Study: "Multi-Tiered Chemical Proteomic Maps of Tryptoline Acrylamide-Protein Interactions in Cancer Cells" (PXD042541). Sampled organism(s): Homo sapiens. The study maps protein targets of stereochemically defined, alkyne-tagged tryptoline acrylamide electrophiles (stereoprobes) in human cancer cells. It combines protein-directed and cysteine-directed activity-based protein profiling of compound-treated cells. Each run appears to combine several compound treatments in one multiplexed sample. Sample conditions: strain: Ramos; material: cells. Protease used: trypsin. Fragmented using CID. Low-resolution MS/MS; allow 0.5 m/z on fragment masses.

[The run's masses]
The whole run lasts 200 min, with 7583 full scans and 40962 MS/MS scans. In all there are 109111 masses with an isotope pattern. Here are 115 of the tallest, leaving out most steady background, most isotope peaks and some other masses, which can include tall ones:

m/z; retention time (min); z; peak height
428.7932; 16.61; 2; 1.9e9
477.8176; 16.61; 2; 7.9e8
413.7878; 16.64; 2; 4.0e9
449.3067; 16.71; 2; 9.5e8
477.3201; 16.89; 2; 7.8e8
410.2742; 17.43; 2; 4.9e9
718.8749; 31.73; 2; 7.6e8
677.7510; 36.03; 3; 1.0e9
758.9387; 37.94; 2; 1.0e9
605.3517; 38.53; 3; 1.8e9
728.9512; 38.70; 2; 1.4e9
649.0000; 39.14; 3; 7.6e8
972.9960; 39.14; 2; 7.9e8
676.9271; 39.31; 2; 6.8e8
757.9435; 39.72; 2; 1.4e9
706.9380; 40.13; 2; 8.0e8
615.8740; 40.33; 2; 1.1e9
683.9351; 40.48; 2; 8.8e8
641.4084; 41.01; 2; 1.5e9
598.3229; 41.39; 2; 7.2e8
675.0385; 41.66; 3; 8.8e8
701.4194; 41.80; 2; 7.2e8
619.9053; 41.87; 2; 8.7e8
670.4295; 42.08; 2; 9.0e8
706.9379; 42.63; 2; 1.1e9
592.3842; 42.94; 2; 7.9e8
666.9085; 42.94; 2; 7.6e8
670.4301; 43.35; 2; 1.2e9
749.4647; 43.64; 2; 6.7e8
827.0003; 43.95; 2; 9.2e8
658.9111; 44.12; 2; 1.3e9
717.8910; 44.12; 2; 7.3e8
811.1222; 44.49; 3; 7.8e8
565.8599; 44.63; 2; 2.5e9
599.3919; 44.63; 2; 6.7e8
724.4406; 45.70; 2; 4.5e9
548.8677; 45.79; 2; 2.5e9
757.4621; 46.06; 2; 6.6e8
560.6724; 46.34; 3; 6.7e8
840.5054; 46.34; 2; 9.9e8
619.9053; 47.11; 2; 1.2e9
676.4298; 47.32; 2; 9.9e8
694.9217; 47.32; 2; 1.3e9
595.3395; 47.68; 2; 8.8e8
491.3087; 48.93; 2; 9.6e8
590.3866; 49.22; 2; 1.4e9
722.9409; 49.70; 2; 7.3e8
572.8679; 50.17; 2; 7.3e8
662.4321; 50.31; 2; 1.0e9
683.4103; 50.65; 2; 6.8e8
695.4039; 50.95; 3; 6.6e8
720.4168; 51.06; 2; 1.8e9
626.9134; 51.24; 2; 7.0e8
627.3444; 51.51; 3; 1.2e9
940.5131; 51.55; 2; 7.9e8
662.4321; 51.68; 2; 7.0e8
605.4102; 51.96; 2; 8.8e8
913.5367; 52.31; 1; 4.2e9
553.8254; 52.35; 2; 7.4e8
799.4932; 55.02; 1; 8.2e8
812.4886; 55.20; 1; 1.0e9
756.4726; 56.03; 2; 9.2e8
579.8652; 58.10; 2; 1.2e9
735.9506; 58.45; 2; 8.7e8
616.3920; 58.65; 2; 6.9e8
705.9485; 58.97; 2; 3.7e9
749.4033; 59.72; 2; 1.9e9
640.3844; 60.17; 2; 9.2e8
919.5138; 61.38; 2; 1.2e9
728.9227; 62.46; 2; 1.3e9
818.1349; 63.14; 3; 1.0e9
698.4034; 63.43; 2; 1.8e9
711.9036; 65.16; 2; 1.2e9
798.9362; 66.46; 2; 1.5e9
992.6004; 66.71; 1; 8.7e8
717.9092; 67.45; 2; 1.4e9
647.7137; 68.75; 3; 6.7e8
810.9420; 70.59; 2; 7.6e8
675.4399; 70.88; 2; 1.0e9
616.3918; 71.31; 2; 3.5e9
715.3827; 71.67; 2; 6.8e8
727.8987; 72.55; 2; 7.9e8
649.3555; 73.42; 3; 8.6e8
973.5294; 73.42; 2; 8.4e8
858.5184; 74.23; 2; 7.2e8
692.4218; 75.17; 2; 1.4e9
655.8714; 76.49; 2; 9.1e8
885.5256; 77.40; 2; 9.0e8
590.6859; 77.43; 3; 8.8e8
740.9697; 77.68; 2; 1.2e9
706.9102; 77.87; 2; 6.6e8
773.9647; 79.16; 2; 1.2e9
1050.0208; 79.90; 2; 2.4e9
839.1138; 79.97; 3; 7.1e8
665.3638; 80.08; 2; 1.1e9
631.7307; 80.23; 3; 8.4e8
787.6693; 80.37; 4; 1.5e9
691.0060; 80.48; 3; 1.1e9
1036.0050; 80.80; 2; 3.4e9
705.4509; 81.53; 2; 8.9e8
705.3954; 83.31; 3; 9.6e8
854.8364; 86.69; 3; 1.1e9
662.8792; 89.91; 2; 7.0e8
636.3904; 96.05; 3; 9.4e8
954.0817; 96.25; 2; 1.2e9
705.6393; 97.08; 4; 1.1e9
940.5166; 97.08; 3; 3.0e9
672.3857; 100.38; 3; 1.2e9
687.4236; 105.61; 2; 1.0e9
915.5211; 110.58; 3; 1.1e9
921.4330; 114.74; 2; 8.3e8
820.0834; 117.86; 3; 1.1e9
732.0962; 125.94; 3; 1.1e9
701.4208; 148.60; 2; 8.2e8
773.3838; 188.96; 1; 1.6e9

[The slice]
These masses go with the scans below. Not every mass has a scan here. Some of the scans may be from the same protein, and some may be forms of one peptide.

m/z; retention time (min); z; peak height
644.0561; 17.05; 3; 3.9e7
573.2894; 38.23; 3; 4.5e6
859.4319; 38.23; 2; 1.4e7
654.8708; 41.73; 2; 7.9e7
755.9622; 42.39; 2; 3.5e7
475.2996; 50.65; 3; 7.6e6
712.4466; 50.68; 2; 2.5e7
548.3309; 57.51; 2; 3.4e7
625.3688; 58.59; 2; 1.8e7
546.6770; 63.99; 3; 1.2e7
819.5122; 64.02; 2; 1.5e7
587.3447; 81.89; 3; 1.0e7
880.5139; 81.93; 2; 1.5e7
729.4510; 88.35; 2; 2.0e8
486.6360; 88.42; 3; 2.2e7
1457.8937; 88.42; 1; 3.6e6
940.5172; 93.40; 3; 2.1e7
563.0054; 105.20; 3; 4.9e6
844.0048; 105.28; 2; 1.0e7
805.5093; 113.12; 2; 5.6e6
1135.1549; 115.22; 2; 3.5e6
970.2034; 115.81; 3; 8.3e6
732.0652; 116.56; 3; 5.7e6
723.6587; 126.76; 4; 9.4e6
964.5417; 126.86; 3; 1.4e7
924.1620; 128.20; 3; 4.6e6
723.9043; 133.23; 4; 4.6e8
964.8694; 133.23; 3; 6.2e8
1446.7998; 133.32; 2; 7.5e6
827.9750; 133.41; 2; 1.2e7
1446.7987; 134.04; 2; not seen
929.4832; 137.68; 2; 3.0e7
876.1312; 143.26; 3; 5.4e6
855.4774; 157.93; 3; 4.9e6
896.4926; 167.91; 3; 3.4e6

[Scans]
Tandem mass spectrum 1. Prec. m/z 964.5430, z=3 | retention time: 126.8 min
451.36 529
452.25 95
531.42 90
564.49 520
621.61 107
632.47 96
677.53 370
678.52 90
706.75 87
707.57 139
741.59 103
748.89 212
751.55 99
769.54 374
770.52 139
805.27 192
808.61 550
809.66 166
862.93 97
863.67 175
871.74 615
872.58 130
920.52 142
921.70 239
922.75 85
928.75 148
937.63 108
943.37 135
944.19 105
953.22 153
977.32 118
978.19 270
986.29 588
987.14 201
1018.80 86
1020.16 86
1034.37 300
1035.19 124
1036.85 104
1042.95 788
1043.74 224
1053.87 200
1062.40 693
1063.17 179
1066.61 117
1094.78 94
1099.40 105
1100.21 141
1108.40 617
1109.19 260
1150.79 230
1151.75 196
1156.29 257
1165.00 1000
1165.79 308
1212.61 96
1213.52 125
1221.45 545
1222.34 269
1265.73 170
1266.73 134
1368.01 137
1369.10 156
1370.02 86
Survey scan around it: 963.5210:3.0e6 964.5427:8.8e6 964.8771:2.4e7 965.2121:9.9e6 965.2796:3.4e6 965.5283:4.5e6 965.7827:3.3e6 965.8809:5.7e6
Peak annotations: {"451.36": "y1", "564.49": "y2", "677.53": "y3", "808.61": "y4", "921.70": "y5", "1036.85": "y6", "1150.79": "y7", "1265.73": "y8", "1062.40": "y16²⁺", "531.42": "b2", "632.47": "b3", "769.54": "b4", "621.61": "b8²⁺", "871.74": "b13²⁺", "928.75": "b14²⁺", "986.29": "b15²⁺", "1042.95": "b16²⁺", "1108.40": "b17²⁺", "1165.00": "b18²⁺", "1221.45": "b19²⁺", "751.55": "b4-H2O", "741.59": "a4", "452.25": "y1 iso1", "678.52": "y3 iso1", "770.52": "b4 iso1", "809.66": "y4 iso1", "922.75": "y5 iso1", "1151.75": "y7 iso1", "1266.73": "y8 iso1"}
Ranking: {"[TMTpro]-IITHPNFNGNTLDNDIMLIK[TMTpro]": "99%"}
Source protein: Trypsin (P00761, Sus scrofa), a common contaminant

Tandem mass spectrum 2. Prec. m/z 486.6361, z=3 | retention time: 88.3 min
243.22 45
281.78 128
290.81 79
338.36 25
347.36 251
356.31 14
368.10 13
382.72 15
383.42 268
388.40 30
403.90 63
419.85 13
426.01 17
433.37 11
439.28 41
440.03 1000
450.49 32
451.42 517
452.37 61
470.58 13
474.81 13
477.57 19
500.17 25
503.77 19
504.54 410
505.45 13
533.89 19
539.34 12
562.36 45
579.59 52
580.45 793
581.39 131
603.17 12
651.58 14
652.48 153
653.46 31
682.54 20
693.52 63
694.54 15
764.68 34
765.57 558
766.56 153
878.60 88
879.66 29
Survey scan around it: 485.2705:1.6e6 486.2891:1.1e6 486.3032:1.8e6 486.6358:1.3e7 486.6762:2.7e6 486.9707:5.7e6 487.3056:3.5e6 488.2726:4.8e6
Peak annotations: {"451.42": "y1", "580.45": "y2", "290.81": "y2²⁺", "693.52": "y3", "347.36": "y3²⁺", "403.90": "y4²⁺", "452.37": "b1", "652.48": "b3", "765.57": "b4", "383.42": "b4²⁺", "878.60": "b5", "440.03": "b5²⁺", "504.54": "b6²⁺", "562.36": "y2-H2O", "281.78": "y2-H2O²⁺", "581.39": "y2 iso1", "653.46": "b3 iso1", "694.54": "y3 iso1", "766.56": "b4 iso1", "879.66": "b5 iso1"}
Ranking: {"[TMTpro]-FAEIIEK[TMTpro]": "85%"}
Source protein: Cytosol aminopeptidase (LAP3, P28838)

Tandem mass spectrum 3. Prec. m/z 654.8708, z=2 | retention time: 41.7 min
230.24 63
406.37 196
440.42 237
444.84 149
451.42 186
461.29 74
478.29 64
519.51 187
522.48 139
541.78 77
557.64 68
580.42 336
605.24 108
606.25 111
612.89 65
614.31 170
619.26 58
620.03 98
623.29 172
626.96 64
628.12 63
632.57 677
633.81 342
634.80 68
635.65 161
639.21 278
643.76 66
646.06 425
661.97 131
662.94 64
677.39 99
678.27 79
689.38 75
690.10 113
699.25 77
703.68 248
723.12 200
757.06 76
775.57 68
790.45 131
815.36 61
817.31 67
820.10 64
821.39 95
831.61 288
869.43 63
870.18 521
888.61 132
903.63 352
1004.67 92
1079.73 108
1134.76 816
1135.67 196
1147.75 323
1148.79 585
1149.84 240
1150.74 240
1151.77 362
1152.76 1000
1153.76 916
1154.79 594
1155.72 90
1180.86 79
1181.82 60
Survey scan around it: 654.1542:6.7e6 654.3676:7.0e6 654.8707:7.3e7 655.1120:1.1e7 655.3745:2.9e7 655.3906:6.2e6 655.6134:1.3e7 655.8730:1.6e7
Peak annotations: {"478.29": "y4", "606.25": "y5", "677.39": "y6", "790.45": "y7", "903.63": "y8", "406.37": "b1", "519.51": "b2", "632.57": "b3", "703.68": "b4", "831.61": "b5", "888.61": "b6", "1134.76": "b8", "461.29": "y4-NH3", "646.06": "precursor-H2O²⁺", "1135.67": "b8 iso1"}
Ranking: {"[TMTpro]-TLLAQGMDR": "99%"}
Source protein: Protein Niban 3 (NIBAN3, Q86XR2)

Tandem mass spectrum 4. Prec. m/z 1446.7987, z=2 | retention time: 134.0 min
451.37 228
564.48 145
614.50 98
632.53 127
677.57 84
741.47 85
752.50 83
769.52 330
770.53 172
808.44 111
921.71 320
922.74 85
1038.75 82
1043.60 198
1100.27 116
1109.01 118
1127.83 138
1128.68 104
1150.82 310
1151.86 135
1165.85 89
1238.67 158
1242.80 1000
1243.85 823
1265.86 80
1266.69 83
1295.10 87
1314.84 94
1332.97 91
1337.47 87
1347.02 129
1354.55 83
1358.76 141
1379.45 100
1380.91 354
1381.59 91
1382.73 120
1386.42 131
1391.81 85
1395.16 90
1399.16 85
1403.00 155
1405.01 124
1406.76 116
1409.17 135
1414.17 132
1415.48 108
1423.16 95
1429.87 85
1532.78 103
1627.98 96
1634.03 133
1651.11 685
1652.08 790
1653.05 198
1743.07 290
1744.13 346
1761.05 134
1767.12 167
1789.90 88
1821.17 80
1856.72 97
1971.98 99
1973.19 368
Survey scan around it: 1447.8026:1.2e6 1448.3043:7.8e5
Against scan 1, this peptide measures about 0.98 Da heavier. Recurring here: scan 1's b4, y1, y2, y3, y4, y5, y7 and y8.
Peak annotations: {"451.37": "y1", "564.48": "y2", "677.57": "y3", "808.44": "y4", "921.71": "y5", "1150.82": "y7", "1265.86": "y8", "1651.11": "y12", "632.53": "b3", "769.52": "b4", "1127.83": "b7", "1242.80": "b8", "1627.98": "b12", "1743.07": "b13", "1971.98": "b15", "1634.03": "y12-NH3", "614.50": "b3-H2O", "741.47": "a4", "770.53": "b4 iso1", "922.74": "y5 iso1", "1128.68": "b7 iso1", "1151.86": "y7 iso1", "1243.85": "b8 iso1", "1652.08": "y12 iso1", "1744.13": "b13 iso1"}
Ranking: {"[TMTpro]-IITHPNFN[Deamidated]GNTLDNDIMLIK[TMTpro]": "95%"}
Source protein: Trypsin (P00761, Sus scrofa), a common contaminant

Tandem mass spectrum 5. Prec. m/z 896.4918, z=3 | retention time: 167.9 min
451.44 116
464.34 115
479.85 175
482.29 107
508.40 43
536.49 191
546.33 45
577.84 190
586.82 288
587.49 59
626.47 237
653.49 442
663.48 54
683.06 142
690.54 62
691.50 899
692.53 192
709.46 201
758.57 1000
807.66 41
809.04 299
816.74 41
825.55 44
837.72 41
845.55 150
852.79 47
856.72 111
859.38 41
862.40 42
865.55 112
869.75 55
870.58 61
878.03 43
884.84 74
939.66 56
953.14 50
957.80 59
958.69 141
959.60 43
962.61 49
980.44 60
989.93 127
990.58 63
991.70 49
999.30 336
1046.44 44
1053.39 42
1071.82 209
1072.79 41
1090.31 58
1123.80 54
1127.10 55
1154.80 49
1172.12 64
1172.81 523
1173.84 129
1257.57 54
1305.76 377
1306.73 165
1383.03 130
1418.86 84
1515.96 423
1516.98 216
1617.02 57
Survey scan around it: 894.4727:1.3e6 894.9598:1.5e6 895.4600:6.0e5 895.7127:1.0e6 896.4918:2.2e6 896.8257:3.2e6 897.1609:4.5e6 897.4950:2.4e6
Peak annotations: {"546.33": "y4", "709.46": "y5", "865.55": "y7", "980.44": "y8", "1305.76": "y11", "653.49": "y11²⁺", "1418.86": "y12", "1515.96": "y13", "758.57": "y13²⁺", "1617.02": "y14", "809.04": "y14²⁺", "999.30": "y18²⁺", "691.50": "b4", "845.55": "b6", "958.69": "b7", "479.85": "b7²⁺", "536.49": "b8²⁺", "1172.81": "b9", "1383.03": "b11", "962.61": "y8-H2O", "856.72": "y15-H2O²⁺", "1154.80": "b9-H2O", "683.06": "b11-H2O²⁺", "663.48": "a4", "1071.82": "b8 or b18²⁺", "692.53": "b4 iso1", "959.60": "b7 iso1", "1173.84": "b9 iso1", "1306.73": "y11 iso1", "1516.98": "y13 iso1"}
Ranking: {"[TMTpro]-ETGVPGLLTPLPDLDGVYELER": "99%"}
Source protein: 2-(3-amino-3-carboxypropyl)histidine synthase subunit 2 (DPH2, Q9BQC3)

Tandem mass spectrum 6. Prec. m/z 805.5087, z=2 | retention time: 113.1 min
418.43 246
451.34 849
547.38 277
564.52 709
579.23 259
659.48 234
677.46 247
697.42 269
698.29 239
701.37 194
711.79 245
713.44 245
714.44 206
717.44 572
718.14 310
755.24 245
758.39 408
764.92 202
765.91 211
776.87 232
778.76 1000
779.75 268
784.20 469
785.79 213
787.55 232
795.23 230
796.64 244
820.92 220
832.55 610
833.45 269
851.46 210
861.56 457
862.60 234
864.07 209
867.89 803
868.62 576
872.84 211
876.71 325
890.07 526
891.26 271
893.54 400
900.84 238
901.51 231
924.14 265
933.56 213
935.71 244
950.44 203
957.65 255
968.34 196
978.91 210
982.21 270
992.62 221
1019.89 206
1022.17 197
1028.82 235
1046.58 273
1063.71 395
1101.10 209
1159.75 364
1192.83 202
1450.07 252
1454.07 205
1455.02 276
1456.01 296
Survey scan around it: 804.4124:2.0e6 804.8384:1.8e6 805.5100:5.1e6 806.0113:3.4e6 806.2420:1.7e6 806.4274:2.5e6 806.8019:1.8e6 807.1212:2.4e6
Peak annotations: {"451.34": "y1", "564.52": "y2", "677.46": "y3", "778.76": "y4", "893.54": "y5", "1063.71": "y7", "1192.83": "y8", "418.43": "b1", "547.38": "b2", "717.44": "b4", "832.55": "b5", "933.56": "b6", "1046.58": "b7", "1159.75": "b8", "659.48": "y3-H2O", "796.64": "precursor-H2O²⁺", "779.75": "y4 iso1", "833.45": "b5 iso1"}
Ranking: {"[TMTpro]-LEGIDTILK[TMTpro]": "99%"}
Source protein: E3 ubiquitin-protein ligase HERC2 (HERC2, O95714) (or a close relative)

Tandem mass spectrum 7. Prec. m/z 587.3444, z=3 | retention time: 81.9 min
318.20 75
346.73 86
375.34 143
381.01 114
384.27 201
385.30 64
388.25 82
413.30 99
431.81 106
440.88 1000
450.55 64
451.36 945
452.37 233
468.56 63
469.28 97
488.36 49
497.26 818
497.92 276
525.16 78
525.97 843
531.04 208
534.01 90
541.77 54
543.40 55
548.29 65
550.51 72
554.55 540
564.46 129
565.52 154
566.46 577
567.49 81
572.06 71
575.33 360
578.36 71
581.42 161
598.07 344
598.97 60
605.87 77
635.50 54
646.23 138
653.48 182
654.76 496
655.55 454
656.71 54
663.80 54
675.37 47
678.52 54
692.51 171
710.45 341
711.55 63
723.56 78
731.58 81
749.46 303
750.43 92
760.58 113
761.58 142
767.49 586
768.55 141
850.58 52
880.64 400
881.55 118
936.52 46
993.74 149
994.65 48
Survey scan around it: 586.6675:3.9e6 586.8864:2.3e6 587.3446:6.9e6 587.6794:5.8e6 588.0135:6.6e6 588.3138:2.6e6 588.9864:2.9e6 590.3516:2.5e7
Peak annotations: {"451.36": "y1", "566.46": "y2", "653.48": "y3", "710.45": "y4", "525.97": "b7²⁺", "598.07": "b9²⁺", "692.51": "y4-H2O", "431.81": "y6-H2O²⁺ or b5-H2O²⁺", "440.88": "y6²⁺ or b5²⁺", "497.26": "y7²⁺ or b6²⁺", "767.49": "y5 or b4", "880.64": "y6 or b5", "993.74": "y7 or b6", "581.42": "precursor-H2O³⁺", "452.37": "y1 iso1", "567.49": "y2 iso1", "711.55": "y4 iso1"}
Ranking: {"[TMTpro]-GEYILLGGSDK[TMTpro]": "99%"}
Source protein: Intraflagellar transport protein 122 homolog (IFT122, Q9HBG6)

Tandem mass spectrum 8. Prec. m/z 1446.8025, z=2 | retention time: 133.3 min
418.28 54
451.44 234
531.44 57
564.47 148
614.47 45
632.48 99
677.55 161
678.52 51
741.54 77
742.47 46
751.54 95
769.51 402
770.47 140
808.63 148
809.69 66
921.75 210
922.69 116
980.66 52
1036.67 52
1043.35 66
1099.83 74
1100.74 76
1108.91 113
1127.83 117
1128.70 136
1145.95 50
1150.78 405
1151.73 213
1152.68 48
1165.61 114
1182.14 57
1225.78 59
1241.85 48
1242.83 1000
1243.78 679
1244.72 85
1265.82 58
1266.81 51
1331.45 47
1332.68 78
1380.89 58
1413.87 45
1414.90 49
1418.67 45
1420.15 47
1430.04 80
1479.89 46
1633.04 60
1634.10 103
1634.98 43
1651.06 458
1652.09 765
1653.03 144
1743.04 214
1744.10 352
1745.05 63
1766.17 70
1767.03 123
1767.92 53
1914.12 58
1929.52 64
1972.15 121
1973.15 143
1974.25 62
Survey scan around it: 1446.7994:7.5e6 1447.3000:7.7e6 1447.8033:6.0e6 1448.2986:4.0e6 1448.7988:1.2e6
Same precursor as scan 4. Recurring here: that scan's y1, y2, y3, y4, y5, y7, y8 and y12.
Peak annotations: {"451.44": "y1", "564.47": "y2", "677.55": "y3", "808.63": "y4", "921.75": "y5", "1036.67": "y6", "1150.78": "y7", "1265.82": "y8", "1479.89": "y10", "1651.06": "y12", "1766.17": "y13", "418.28": "b1", "531.44": "b2", "632.48": "b3", "769.51": "b4", "980.66": "b6", "1127.83": "b7", "1242.83": "b8", "1413.87": "b10", "1743.04": "b13", "1972.15": "b15", "1108.91": "b17²⁺", "1633.04": "y12-H2O", "614.47": "b3-H2O", "751.54": "b4-H2O", "1225.78": "b8-NH3", "741.54": "a4", "1099.83": "a7", "678.52": "y3 iso1", "770.47": "b4 iso1", "809.69": "y4 iso1", "922.69": "y5 iso1", "1151.73": "y7 iso1", "1243.78": "b8 iso1", "1266.81": "y8 iso1", "1414.90": "b10 iso1", "1973.15": "b15 iso1"}
Ranking: {"[TMTpro]-IITHPNFN[Deamidated]GNTLDNDIMLIK[TMTpro]": "98%"}
Source protein: Trypsin (P00761, Sus scrofa), a common contaminant

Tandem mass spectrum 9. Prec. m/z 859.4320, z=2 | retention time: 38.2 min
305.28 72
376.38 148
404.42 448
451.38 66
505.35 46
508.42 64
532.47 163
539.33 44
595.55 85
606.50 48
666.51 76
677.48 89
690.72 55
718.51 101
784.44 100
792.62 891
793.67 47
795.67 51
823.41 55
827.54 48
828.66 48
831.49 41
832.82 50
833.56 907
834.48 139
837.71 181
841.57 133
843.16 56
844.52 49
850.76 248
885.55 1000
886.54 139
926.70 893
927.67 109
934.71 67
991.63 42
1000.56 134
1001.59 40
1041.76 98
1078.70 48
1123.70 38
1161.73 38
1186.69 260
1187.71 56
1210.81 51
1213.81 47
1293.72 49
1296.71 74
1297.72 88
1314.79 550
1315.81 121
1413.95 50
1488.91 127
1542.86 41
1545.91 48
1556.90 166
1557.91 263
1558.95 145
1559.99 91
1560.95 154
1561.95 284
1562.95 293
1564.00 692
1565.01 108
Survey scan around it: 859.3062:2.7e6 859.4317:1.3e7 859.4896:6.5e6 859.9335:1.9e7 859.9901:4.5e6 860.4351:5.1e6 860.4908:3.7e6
Peak annotations: {"539.33": "y4", "784.44": "y7", "885.55": "y8", "1000.56": "y9", "1186.69": "y10", "1314.79": "y11", "404.42": "b1", "532.47": "b2", "718.51": "b3", "833.56": "b4", "934.71": "b5", "991.63": "b6", "1078.70": "b7", "1293.72": "b9", "1296.71": "y11-H2O", "1297.72": "y11-NH3", "1161.73": "b8-H2O", "376.38": "a1", "850.76": "precursor-H2O²⁺", "834.48": "b4 iso1", "886.54": "y8 iso1", "1001.59": "y9 iso1", "1187.71": "y10 iso1", "1315.81": "y11 iso1"}
Ranking: {"[TMTpro]-VQWDTGSTNSYR": "99%"}
Source protein: E3 ubiquitin-protein ligase HERC2 (HERC2, O95714) (or a close relative)

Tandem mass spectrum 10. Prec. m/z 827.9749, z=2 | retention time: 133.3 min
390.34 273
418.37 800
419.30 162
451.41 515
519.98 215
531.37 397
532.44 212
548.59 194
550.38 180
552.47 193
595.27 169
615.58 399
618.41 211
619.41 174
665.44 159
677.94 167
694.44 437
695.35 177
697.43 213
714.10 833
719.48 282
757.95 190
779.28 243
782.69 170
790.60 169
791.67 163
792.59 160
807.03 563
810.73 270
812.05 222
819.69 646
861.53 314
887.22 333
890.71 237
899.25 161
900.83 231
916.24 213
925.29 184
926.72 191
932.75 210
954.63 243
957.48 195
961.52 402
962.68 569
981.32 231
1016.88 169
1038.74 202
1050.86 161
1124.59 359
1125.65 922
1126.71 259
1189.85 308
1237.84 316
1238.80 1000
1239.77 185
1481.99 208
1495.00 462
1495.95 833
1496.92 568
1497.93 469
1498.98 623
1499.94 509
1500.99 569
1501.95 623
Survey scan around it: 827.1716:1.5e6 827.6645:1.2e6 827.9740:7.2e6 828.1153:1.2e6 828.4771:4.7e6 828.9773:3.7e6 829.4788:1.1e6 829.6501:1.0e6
Peak annotations: {"694.44": "y5", "1124.59": "y9", "1237.84": "y10", "418.37": "b1", "531.37": "b2", "618.41": "b3", "719.48": "b4", "961.52": "b6", "390.34": "a1", "419.30": "b1 iso1", "695.35": "y5 iso1"}
Ranking: {"[TMTpro]-LISTLENLYER": "90%"}
Source protein: RecQ-like DNA helicase BLM (BLM, P54132)

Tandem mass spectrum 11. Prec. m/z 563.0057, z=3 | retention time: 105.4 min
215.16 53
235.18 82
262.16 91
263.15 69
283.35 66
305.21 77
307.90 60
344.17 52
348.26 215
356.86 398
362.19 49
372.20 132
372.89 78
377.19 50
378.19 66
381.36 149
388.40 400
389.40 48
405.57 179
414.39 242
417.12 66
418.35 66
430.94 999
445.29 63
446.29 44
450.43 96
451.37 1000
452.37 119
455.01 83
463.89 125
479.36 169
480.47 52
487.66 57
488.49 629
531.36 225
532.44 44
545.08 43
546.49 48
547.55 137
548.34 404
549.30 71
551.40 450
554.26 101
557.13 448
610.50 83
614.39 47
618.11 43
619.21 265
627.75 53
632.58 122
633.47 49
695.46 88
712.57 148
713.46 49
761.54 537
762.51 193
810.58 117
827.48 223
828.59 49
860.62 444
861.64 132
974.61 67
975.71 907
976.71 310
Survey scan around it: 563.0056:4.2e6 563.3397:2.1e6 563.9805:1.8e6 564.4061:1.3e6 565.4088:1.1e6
Peak annotations: {"451.37": "y1", "283.35": "y2²⁺", "712.57": "y3", "356.86": "y3²⁺", "827.48": "y4", "414.39": "y4²⁺", "463.89": "y5²⁺", "531.36": "b2", "632.58": "b3", "761.54": "b4", "381.36": "b4²⁺", "860.62": "b5", "430.94": "b5²⁺", "975.71": "b6", "488.49": "b6²⁺", "619.21": "b8²⁺", "695.46": "y3-NH3", "455.01": "y5-H2O²⁺", "614.39": "b3-H2O", "372.20": "b4-H2O²⁺", "479.36": "b6-H2O²⁺", "557.13": "precursor-H2O³⁺", "452.37": "y1 iso1", "532.44": "b2 iso1", "633.47": "b3 iso1", "713.46": "y3 iso1", "762.51": "b4 iso1", "828.59": "y4 iso1", "861.64": "b5 iso1", "976.71": "b6 iso1"}
Ranking: {"[TMTpro]-LLTEVDFNK[TMTpro]": "99%"}
Source protein: RecQ-like DNA helicase BLM (BLM, P54132)

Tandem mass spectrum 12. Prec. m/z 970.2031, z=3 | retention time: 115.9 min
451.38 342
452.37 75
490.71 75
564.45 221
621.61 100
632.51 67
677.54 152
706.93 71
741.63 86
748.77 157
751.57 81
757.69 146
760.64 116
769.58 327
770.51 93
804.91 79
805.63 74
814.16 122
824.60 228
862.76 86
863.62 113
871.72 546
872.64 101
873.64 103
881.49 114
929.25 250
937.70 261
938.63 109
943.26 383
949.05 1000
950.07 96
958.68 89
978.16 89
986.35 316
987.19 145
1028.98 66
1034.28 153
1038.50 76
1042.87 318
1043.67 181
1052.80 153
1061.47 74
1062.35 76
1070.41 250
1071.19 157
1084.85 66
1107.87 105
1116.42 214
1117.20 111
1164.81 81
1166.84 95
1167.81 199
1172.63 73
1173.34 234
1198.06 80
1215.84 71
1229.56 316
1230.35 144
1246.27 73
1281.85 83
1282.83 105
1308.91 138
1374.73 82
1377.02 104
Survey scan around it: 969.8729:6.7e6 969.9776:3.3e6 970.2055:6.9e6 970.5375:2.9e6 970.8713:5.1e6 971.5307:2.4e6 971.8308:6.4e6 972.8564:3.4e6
Relative to scan 8, the neutral mass is about 16.00 Da heavier. The peaks in common include scan 8's b3, b4, y1, y2 and y3. Moved by the same mass: scan 8's y4 to 824.60, y5 to 937.70, y6 to 1052.80.
Peak annotations: {"451.38": "y1", "564.45": "y2", "677.54": "y3", "824.60": "y4", "937.70": "y5", "1052.80": "y6", "1167.81": "y7", "1282.83": "y8", "1246.27": "y19²⁺", "632.51": "b3", "769.58": "b4", "621.61": "b8²⁺", "706.93": "b10²⁺", "757.69": "b11²⁺", "814.16": "b12²⁺", "871.72": "b13²⁺", "929.25": "b14²⁺", "986.35": "b15²⁺", "1042.87": "b16²⁺", "1173.34": "b18²⁺", "1229.56": "b19²⁺", "751.57": "b4-H2O", "1281.85": "b9-NH3", "862.76": "b13-H2O²⁺", "1034.28": "b16-H2O²⁺", "452.37": "y1 iso1", "770.51": "b4 iso1", "938.63": "y5 iso1"}
Ranking: {"[TMTpro]-IITHPNFNGNTLDN[Deamidated]DIM[Oxidation]LIK[TMTpro]": "50%", "[TMTpro]-IITHPNFN[Deamidated]GNTLDNDIM[Oxidation]LIK[TMTpro]": "35%"}
Too few site-determining ions to place the modification firmly.
Source protein: Trypsin (P00761, Sus scrofa), a common contaminant

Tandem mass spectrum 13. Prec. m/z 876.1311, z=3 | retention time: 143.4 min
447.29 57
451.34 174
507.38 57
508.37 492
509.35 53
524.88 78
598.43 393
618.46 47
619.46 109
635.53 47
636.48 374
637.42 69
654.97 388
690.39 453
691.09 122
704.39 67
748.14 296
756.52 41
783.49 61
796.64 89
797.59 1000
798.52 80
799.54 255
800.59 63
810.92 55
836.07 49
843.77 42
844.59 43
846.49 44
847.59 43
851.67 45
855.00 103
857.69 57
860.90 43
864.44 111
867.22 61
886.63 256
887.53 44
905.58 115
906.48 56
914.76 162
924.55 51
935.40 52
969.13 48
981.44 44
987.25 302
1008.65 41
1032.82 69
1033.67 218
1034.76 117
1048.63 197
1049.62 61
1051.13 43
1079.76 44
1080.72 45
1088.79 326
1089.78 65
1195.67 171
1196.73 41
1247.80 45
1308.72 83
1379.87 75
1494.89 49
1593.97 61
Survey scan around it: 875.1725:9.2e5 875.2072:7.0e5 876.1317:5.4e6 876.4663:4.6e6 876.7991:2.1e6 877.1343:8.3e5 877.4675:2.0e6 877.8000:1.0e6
Peak annotations: {"451.34": "y1", "508.37": "y2", "636.48": "y3", "799.54": "y4", "886.63": "y5", "1033.67": "y6", "1247.80": "y8", "846.49": "y12²⁺", "935.40": "b6", "1048.63": "b7", "1195.67": "b8", "598.43": "b8²⁺", "1308.72": "b9", "654.97": "b9²⁺", "1379.87": "b10", "690.39": "b10²⁺", "1494.89": "b11", "748.14": "b11²⁺", "1593.97": "b12", "797.59": "b12²⁺", "914.76": "b14²⁺", "1088.79": "b17²⁺", "618.46": "y3-H2O", "619.46": "y3-NH3", "905.58": "b14-H2O²⁺", "987.25": "b15-H2O²⁺", "1051.13": "b16-H2O²⁺", "1079.76": "b17-H2O²⁺", "509.35": "y2 iso1", "637.42": "y3 iso1", "800.59": "y4 iso1", "887.53": "y5 iso1", "1034.76": "y6 iso1", "1049.62": "b7 iso1", "1196.73": "b8 iso1"}
Ranking: {"[TMTpro]-GETNNDLFLADVFSYQGK[TMTpro]": "99%"}
Source protein: Intraflagellar transport protein 122 homolog (IFT122, Q9HBG6)

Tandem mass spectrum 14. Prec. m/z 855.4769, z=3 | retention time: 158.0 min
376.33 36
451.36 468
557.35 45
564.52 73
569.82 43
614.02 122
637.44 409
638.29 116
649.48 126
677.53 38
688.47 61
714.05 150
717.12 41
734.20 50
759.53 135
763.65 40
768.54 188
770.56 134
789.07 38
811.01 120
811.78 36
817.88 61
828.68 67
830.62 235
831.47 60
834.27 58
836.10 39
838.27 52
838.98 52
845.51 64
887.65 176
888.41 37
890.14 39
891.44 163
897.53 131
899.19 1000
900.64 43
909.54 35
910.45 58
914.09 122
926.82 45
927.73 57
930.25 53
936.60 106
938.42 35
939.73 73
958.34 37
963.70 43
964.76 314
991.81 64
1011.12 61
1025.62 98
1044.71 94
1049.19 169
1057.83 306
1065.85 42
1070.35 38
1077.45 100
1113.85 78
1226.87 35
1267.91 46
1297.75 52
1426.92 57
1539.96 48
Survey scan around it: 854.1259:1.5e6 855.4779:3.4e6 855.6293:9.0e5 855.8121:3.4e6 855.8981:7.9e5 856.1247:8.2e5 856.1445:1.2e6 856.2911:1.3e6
Peak annotations: {"451.36": "y1", "637.44": "y2", "768.54": "y3", "897.53": "y4", "1025.62": "y5", "376.33": "b1", "688.47": "b5", "759.53": "b6", "830.62": "b7", "887.65": "b8", "557.35": "b10²⁺", "1226.87": "b11", "614.02": "b11²⁺", "1297.75": "b12", "649.48": "b12²⁺", "1426.92": "b13", "714.05": "b13²⁺", "1539.96": "b14", "770.56": "b14²⁺", "899.19": "b16²⁺", "964.76": "b17²⁺", "1057.83": "b18²⁺", "890.14": "b16-H2O²⁺", "638.29": "y2 iso1", "831.47": "b7 iso1"}
Ranking: {"[TMTpro]-ALGAAAAGPELAELQEMWK[TMTpro]": "99%"}
Source protein: Spectrin beta chain, non-erythrocytic 2 (SPTBN2, O15020)

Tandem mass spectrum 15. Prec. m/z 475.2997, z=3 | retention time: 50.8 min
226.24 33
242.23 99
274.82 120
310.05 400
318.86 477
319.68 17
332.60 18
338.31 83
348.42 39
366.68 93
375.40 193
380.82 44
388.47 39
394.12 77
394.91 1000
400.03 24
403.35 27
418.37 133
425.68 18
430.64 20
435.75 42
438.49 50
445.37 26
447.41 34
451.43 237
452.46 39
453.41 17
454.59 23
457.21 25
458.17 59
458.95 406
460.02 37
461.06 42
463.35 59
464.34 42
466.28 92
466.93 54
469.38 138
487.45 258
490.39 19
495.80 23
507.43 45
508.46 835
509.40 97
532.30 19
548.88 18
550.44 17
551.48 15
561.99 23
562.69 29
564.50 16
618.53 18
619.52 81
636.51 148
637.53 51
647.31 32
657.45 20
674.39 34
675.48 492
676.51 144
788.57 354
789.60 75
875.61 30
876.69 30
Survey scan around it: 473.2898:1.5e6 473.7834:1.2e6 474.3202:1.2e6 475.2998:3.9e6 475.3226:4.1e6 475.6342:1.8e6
Peak annotations: {"451.43": "y1", "226.24": "y1²⁺", "508.46": "y2", "636.51": "y3", "318.86": "y3²⁺", "375.40": "y4²⁺", "675.48": "b4", "338.31": "b4²⁺", "788.57": "b5", "394.91": "b5²⁺", "458.95": "b6²⁺", "619.52": "y3-NH3", "657.45": "b4-H2O", "348.42": "a1", "487.45": "b7²⁺ or b2-H2O", "469.38": "precursor-H2O³⁺", "452.46": "y1 iso1", "509.40": "y2 iso1", "637.53": "y3 iso1", "676.51": "b4 iso1", "789.60": "b5 iso1"}
Ranking: {"[TMTpro]-AEGLLQGK[TMTpro]": "90%"}
Source protein: Poly [ADP-ribose] polymerase 2 (PARP2, Q9UGN5)

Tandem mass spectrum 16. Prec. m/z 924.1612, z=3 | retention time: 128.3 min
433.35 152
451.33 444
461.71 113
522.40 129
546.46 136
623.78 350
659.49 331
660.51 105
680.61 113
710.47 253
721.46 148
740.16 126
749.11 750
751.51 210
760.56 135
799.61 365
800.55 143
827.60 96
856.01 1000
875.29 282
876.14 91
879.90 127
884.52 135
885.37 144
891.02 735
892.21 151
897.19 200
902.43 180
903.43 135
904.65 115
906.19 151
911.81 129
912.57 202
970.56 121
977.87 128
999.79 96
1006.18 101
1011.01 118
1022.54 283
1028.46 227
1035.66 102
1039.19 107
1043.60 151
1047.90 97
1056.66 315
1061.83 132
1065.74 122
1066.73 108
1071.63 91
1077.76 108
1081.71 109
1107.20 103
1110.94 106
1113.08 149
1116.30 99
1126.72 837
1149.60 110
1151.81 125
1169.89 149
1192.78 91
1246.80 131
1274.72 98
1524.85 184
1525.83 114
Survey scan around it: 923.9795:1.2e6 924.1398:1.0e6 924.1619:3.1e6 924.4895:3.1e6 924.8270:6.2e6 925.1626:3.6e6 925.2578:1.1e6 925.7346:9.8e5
Peak annotations: {"451.33": "y1", "522.40": "y2", "710.47": "y4", "1035.66": "y7", "1149.60": "y8", "1246.80": "y9", "623.78": "y9²⁺", "680.61": "y10²⁺", "749.11": "y11²⁺", "799.61": "y12²⁺", "875.29": "y13²⁺", "1006.18": "y15²⁺", "1056.66": "y16²⁺", "1113.08": "y17²⁺", "1169.89": "y18²⁺", "433.35": "b1", "546.46": "b2", "659.49": "b3", "760.56": "b4", "1274.72": "b8", "1524.85": "b10", "1065.74": "b16-H2O²⁺", "1116.30": "b17-H2O²⁺", "1151.81": "b18-H2O²⁺", "660.51": "b3 iso1", "1525.83": "b10 iso1"}
Ranking: {"[TMTpro]-QLLTDFC[Trioxidation]THLPNLPDSTAK[TMTpro]": "90%"}
Source protein: COP9 signalosome complex subunit 4 (COPS4, Q9BT78)

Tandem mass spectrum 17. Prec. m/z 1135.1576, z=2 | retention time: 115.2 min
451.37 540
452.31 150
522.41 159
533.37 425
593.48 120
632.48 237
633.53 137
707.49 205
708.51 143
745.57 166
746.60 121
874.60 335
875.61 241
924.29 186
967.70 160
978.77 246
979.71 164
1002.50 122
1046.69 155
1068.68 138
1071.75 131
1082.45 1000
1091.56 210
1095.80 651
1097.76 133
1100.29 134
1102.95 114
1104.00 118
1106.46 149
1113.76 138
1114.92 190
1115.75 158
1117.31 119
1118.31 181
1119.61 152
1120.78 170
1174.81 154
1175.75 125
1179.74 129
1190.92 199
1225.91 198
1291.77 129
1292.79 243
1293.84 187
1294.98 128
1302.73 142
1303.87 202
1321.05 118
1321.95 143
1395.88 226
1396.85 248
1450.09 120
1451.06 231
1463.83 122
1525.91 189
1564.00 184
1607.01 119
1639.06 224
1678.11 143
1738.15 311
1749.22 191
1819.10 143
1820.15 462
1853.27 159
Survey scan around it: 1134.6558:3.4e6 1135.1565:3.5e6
Peak annotations: {"451.37": "y1", "522.41": "y2", "593.48": "y3", "707.49": "y4", "967.70": "y6", "1095.80": "y7", "1395.88": "y10", "533.37": "b2", "632.48": "b3", "745.57": "b4", "874.60": "b5", "1174.81": "b8", "1302.73": "b9", "1819.10": "b14", "452.31": "y1 iso1", "875.61": "b5 iso1", "1175.75": "b8 iso1", "1396.85": "y10 iso1"}
Ranking: {"[TMTpro]-IDVLEGNEQFINAAK[TMTpro]": "90%"}
Source protein: Trypsin (P00761, Sus scrofa), a common contaminant

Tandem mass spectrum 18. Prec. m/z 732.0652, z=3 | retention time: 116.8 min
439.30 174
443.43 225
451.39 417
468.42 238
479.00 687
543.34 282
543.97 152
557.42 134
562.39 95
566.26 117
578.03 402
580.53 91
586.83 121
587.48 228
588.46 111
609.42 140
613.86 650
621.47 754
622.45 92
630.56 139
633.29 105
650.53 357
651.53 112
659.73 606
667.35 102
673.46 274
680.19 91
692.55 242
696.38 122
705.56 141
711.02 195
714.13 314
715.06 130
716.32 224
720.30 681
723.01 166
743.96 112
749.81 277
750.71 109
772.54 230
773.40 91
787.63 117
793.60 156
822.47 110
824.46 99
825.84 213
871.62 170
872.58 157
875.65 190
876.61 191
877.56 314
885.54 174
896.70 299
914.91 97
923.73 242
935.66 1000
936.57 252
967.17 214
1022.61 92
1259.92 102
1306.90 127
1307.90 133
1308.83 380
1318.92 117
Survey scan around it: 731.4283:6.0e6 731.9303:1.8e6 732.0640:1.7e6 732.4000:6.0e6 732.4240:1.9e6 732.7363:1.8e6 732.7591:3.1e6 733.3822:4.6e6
Peak annotations: {"609.42": "y5", "696.38": "y6", "935.66": "y9", "468.42": "y9²⁺", "1022.61": "y10", "772.54": "b4", "885.54": "b5", "479.00": "b6²⁺", "630.56": "b9²⁺", "714.13": "b11²⁺", "749.81": "b12²⁺", "793.60": "b13²⁺", "923.73": "b15²⁺", "967.17": "b16²⁺", "621.47": "b9-H2O²⁺", "705.56": "b11-H2O²⁺", "773.40": "b4 iso1", "936.57": "y9 iso1"}
Ranking: {"[TMTpro]-PQLELAESSPAASFLSSR": "90%"}
Source protein: 2-(3-amino-3-carboxypropyl)histidine synthase subunit 2 (DPH2, Q9BQC3)

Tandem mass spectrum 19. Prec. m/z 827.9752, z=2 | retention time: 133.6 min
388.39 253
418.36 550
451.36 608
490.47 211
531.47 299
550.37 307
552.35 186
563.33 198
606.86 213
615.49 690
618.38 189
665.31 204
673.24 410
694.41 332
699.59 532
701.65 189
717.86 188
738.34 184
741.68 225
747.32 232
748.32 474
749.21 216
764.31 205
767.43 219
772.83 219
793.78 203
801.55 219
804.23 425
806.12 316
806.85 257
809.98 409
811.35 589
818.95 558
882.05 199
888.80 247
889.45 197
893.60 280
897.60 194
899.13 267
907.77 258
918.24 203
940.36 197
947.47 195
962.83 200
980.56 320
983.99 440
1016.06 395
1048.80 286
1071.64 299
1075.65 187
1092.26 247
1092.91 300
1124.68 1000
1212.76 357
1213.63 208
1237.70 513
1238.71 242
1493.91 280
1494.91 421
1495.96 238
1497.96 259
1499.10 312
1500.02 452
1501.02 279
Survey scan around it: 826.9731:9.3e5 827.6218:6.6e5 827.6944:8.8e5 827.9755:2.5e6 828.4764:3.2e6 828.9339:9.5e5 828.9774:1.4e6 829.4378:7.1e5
The same precursor as scan 10 and at about the same time. The peaks in common include that scan's b1, b2, b3, y5, y9 and y10.
Peak annotations: {"694.41": "y5", "1124.68": "y9", "1237.70": "y10", "418.36": "b1", "531.47": "b2", "618.38": "b3", "1075.65": "b7", "701.65": "b4-H2O", "818.95": "precursor-H2O²⁺", "1238.71": "y10 iso1"}
Ranking: {"[TMTpro]-LISTLENLYER": "95%"}
Source protein: RecQ-like DNA helicase BLM (BLM, P54132)

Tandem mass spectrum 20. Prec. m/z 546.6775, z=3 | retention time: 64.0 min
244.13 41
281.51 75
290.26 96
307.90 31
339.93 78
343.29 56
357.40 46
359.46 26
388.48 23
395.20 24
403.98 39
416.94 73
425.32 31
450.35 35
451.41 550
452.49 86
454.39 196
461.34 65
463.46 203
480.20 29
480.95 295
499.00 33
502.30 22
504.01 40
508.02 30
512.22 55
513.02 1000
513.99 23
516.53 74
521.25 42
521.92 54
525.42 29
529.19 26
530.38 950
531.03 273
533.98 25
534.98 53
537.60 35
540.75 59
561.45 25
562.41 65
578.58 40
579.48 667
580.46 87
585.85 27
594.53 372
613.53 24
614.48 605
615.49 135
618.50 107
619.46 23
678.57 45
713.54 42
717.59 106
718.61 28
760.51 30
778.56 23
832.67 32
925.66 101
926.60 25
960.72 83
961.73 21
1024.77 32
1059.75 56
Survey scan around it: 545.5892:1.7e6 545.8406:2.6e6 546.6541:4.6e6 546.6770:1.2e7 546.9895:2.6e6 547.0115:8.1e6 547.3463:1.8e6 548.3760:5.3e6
Peak annotations: {"451.41": "y1", "579.48": "y2", "290.26": "y2²⁺", "678.57": "y3", "403.98": "y4²⁺", "461.34": "y5²⁺", "618.50": "b3", "717.59": "b4", "359.46": "b4²⁺", "832.67": "b5", "416.94": "b5²⁺", "960.72": "b6", "480.95": "b6²⁺", "1059.75": "b7", "530.38": "b7²⁺", "594.53": "b8²⁺", "561.45": "y2-H2O", "562.41": "y2-NH3", "452.49": "y1 iso1", "580.46": "y2 iso1", "619.46": "b3 iso1", "718.61": "b4 iso1", "961.73": "b6 iso1"}
Ranking: {"[TMTpro]-SLIVDQVQK[TMTpro]": "99%"}
Source protein: RecQ-like DNA helicase BLM (BLM, P54132)

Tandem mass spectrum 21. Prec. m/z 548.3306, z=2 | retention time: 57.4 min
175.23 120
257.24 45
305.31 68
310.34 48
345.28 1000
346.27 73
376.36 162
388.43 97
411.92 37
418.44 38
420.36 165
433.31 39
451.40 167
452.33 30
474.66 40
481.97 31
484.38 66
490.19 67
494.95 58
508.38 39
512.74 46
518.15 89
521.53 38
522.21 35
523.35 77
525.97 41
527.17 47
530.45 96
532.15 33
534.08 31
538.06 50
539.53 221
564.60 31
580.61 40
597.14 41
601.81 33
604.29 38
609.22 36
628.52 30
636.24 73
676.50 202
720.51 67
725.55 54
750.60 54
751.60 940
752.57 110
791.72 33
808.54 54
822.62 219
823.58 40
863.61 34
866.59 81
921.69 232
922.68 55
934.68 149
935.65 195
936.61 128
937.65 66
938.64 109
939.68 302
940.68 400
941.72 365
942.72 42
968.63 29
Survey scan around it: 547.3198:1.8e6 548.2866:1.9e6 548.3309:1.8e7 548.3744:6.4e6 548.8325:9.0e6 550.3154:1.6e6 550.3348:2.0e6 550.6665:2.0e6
Peak annotations: {"175.23": "y1", "345.28": "y3", "720.51": "y6", "376.36": "b1", "523.35": "b2", "751.60": "b4", "822.62": "b5", "921.69": "b6", "257.24": "y2-NH3", "539.53": "precursor-H2O²⁺", "752.57": "b4 iso1", "823.58": "b5 iso1", "922.68": "b6 iso1"}
Ranking: {"[TMTpro]-AFLDAVR": "95%"}
Source protein: Protein Niban 3 (NIBAN3, Q86XR2)

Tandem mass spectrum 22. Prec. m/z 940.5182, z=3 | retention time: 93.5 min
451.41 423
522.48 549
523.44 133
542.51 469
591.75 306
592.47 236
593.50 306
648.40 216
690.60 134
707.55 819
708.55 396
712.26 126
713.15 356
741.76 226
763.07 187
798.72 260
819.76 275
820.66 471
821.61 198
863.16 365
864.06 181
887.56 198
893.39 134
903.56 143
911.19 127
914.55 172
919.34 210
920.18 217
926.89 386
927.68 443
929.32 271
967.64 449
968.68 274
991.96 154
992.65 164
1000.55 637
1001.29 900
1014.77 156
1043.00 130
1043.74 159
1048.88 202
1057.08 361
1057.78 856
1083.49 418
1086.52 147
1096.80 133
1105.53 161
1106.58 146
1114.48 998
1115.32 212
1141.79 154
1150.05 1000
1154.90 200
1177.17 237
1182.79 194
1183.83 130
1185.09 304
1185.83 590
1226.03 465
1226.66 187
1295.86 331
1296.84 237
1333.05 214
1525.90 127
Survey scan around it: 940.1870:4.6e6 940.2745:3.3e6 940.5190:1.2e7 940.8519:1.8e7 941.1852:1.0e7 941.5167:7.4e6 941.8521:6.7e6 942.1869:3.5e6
Relative to scan 17, the neutral mass is about 550.23 Da heavier. The peaks in common include scan 17's y1, y2, y3, y4 and y6. Moved by the same mass: that scan's b3 to 1182.79 (b8 here), b4 to 1295.86 (b9 here).
Peak annotations: {"451.41": "y1", "522.48": "y2", "593.50": "y3", "707.55": "y4", "820.66": "y5", "967.64": "y6", "763.07": "y11²⁺", "819.76": "y12²⁺", "542.51": "b7²⁺", "1182.79": "b8", "1295.86": "b9", "648.40": "b9²⁺", "713.15": "b10²⁺", "741.76": "b11²⁺", "798.72": "b12²⁺", "863.16": "b13²⁺", "1000.55": "b15²⁺", "1057.08": "b16²⁺", "1114.48": "b17²⁺", "1150.05": "b18²⁺", "1185.09": "b19²⁺", "926.89": "y14²⁺ or b14²⁺", "523.44": "y2 iso1", "708.55": "y4 iso1", "821.61": "y5 iso1", "1183.83": "b8 iso1", "1296.84": "b9 iso1"}
Ranking: {"[TMTpro]-LGEHNIDVLEGNEQFINAAK[TMTpro]": "99%"}
Source protein: Trypsin (P00761, Sus scrofa), a common contaminant

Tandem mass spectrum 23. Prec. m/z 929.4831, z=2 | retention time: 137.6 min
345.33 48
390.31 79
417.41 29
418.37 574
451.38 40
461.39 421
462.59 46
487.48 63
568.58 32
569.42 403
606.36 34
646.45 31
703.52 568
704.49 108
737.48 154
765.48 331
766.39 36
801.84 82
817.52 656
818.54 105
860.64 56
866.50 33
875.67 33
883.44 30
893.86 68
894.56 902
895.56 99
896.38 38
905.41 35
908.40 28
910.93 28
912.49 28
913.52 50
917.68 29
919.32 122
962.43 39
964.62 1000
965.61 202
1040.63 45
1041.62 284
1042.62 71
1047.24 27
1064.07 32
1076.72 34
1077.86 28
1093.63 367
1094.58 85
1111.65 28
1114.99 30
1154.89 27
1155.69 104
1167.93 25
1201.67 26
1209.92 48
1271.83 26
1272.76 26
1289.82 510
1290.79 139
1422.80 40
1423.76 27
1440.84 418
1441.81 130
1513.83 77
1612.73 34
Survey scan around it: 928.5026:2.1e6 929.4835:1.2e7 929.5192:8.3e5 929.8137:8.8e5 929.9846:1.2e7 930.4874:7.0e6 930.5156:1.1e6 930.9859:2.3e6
Peak annotations: {"345.33": "y3", "606.36": "y5", "703.52": "y6", "817.52": "y7", "964.62": "y8", "1093.63": "y9", "1289.82": "y11", "1440.84": "y12", "418.37": "b1", "569.42": "b2", "765.48": "b4", "894.56": "b5", "1041.62": "b6", "1155.69": "b7", "1513.83": "b10", "1271.83": "y11-H2O", "1272.76": "y11-NH3", "1422.80": "y12-H2O", "390.31": "a1", "737.48": "a4", "866.50": "a5", "704.49": "y6 iso1", "766.39": "b4 iso1", "818.54": "y7 iso1", "895.56": "b5 iso1", "965.61": "y8 iso1", "1042.62": "b6 iso1", "1094.58": "y9 iso1", "1290.79": "y11 iso1", "1441.81": "y12 iso1"}
Ranking: {"[TMTpro]-IC[Trioxidation]PVEFNPNFVAR": "90%"}
Source protein: Multifunctional methyltransferase subunit TRM112-like protein (TRMT112, Q9UI30)

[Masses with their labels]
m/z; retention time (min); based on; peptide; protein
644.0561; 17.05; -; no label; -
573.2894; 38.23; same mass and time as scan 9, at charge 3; [TMTpro]-VQWDTGSTNSYR; HERC2 (or a close relative)
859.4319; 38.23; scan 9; [TMTpro]-VQWDTGSTNSYR; HERC2 (or a close relative)
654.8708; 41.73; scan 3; [TMTpro]-TLLAQGMDR; NIBAN3
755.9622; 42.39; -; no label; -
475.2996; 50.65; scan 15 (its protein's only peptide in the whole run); [TMTpro]-AEGLLQGK[TMTpro]; PARP2 (rests on one peptide)
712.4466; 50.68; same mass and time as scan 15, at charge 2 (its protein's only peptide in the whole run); [TMTpro]-AEGLLQGK[TMTpro]; PARP2 (rests on one peptide)
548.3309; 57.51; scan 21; [TMTpro]-AFLDAVR; NIBAN3
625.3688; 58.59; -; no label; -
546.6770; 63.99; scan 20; [TMTpro]-SLIVDQVQK[TMTpro]; BLM
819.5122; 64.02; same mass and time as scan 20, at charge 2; [TMTpro]-SLIVDQVQK[TMTpro]; BLM
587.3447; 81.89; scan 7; [TMTpro]-GEYILLGGSDK[TMTpro]; IFT122
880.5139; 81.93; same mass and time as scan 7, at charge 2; [TMTpro]-GEYILLGGSDK[TMTpro]; IFT122
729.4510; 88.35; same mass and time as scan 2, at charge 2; [TMTpro]-FAEIIEK[TMTpro]; LAP3
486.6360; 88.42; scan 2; [TMTpro]-FAEIIEK[TMTpro]; LAP3
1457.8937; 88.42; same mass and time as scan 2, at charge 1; [TMTpro]-FAEIIEK[TMTpro]; LAP3
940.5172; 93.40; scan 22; [TMTpro]-LGEHNIDVLEGNEQFINAAK[TMTpro]; Trypsin (P00761) of Sus scrofa, a contaminant
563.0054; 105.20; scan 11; [TMTpro]-LLTEVDFNK[TMTpro]; BLM
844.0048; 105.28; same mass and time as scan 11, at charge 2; [TMTpro]-LLTEVDFNK[TMTpro]; BLM
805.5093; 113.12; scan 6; [TMTpro]-LEGIDTILK[TMTpro]; HERC2 (or a close relative)
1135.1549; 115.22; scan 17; [TMTpro]-IDVLEGNEQFINAAK[TMTpro]; Trypsin (P00761) of Sus scrofa, a contaminant
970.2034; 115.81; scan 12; [TMTpro]-IITHPNFNGNTLDN[Deamidated]DIM[Oxidation]LIK[TMTpro] (site uncertain); Trypsin (P00761) of Sus scrofa, a contaminant
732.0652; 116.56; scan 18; [TMTpro]-PQLELAESSPAASFLSSR; DPH2
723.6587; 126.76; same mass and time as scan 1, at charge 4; [TMTpro]-IITHPNFNGNTLDNDIMLIK[TMTpro]; Trypsin (P00761) of Sus scrofa, a contaminant
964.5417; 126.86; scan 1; [TMTpro]-IITHPNFNGNTLDNDIMLIK[TMTpro]; Trypsin (P00761) of Sus scrofa, a contaminant
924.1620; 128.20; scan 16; [TMTpro]-QLLTDFC[Trioxidation]THLPNLPDSTAK[TMTpro]; COPS4
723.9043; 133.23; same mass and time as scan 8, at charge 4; [TMTpro]-IITHPNFN[Deamidated]GNTLDNDIMLIK[TMTpro]; Trypsin (P00761) of Sus scrofa, a contaminant
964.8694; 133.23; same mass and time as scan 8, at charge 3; [TMTpro]-IITHPNFN[Deamidated]GNTLDNDIMLIK[TMTpro]; Trypsin (P00761) of Sus scrofa, a contaminant
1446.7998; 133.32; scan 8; [TMTpro]-IITHPNFN[Deamidated]GNTLDNDIMLIK[TMTpro]; Trypsin (P00761) of Sus scrofa, a contaminant
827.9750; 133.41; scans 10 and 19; [TMTpro]-LISTLENLYER; BLM
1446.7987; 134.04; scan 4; [TMTpro]-IITHPNFN[Deamidated]GNTLDNDIMLIK[TMTpro]; Trypsin (P00761) of Sus scrofa, a contaminant
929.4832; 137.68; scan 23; [TMTpro]-IC[Trioxidation]PVEFNPNFVAR; TRMT112
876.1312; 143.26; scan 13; [TMTpro]-GETNNDLFLADVFSYQGK[TMTpro]; IFT122
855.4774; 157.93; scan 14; [TMTpro]-ALGAAAAGPELAELQEMWK[TMTpro]; SPTBN2
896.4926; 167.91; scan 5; [TMTpro]-ETGVPGLLTPLPDLDGVYELER; DPH2

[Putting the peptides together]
- Scans 1, 4, 8, 12, 17 and 22: 3 peptides of Trypsin (P00761, Sus scrofa), a common contaminant. These scans cover residues 58-97 of its 231 residues.
- Scans 3 and 21: 2 peptides of Protein Niban 3 (NIBAN3, Q86XR2). These scans cover residues 241-247 and 396-404 of its 697 residues.
- Scans 5 and 18: 2 peptides of 2-(3-amino-3-carboxypropyl)histidine synthase subunit 2 (DPH2, Q9BQC3). These scans cover residues 16-37 and 438-455 of its 489 residues.
- Scans 6 and 9: 2 peptides of E3 ubiquitin-protein ligase HERC2 (HERC2, O95714). These scans cover residues 1669-1677 and 1906-1917 of its 4834 residues. Each could also come from a close relative.
- Scans 7 and 13: 2 peptides of Intraflagellar transport protein 122 homolog (IFT122, Q9HBG6). These scans cover residues 292-302 and 688-705 of its 1241 residues.
- Scans 10, 11, 19 and 20: 3 peptides of RecQ-like DNA helicase BLM (BLM, P54132). These scans cover residues 410-418, 718-726 and 776-786 of its 1417 residues.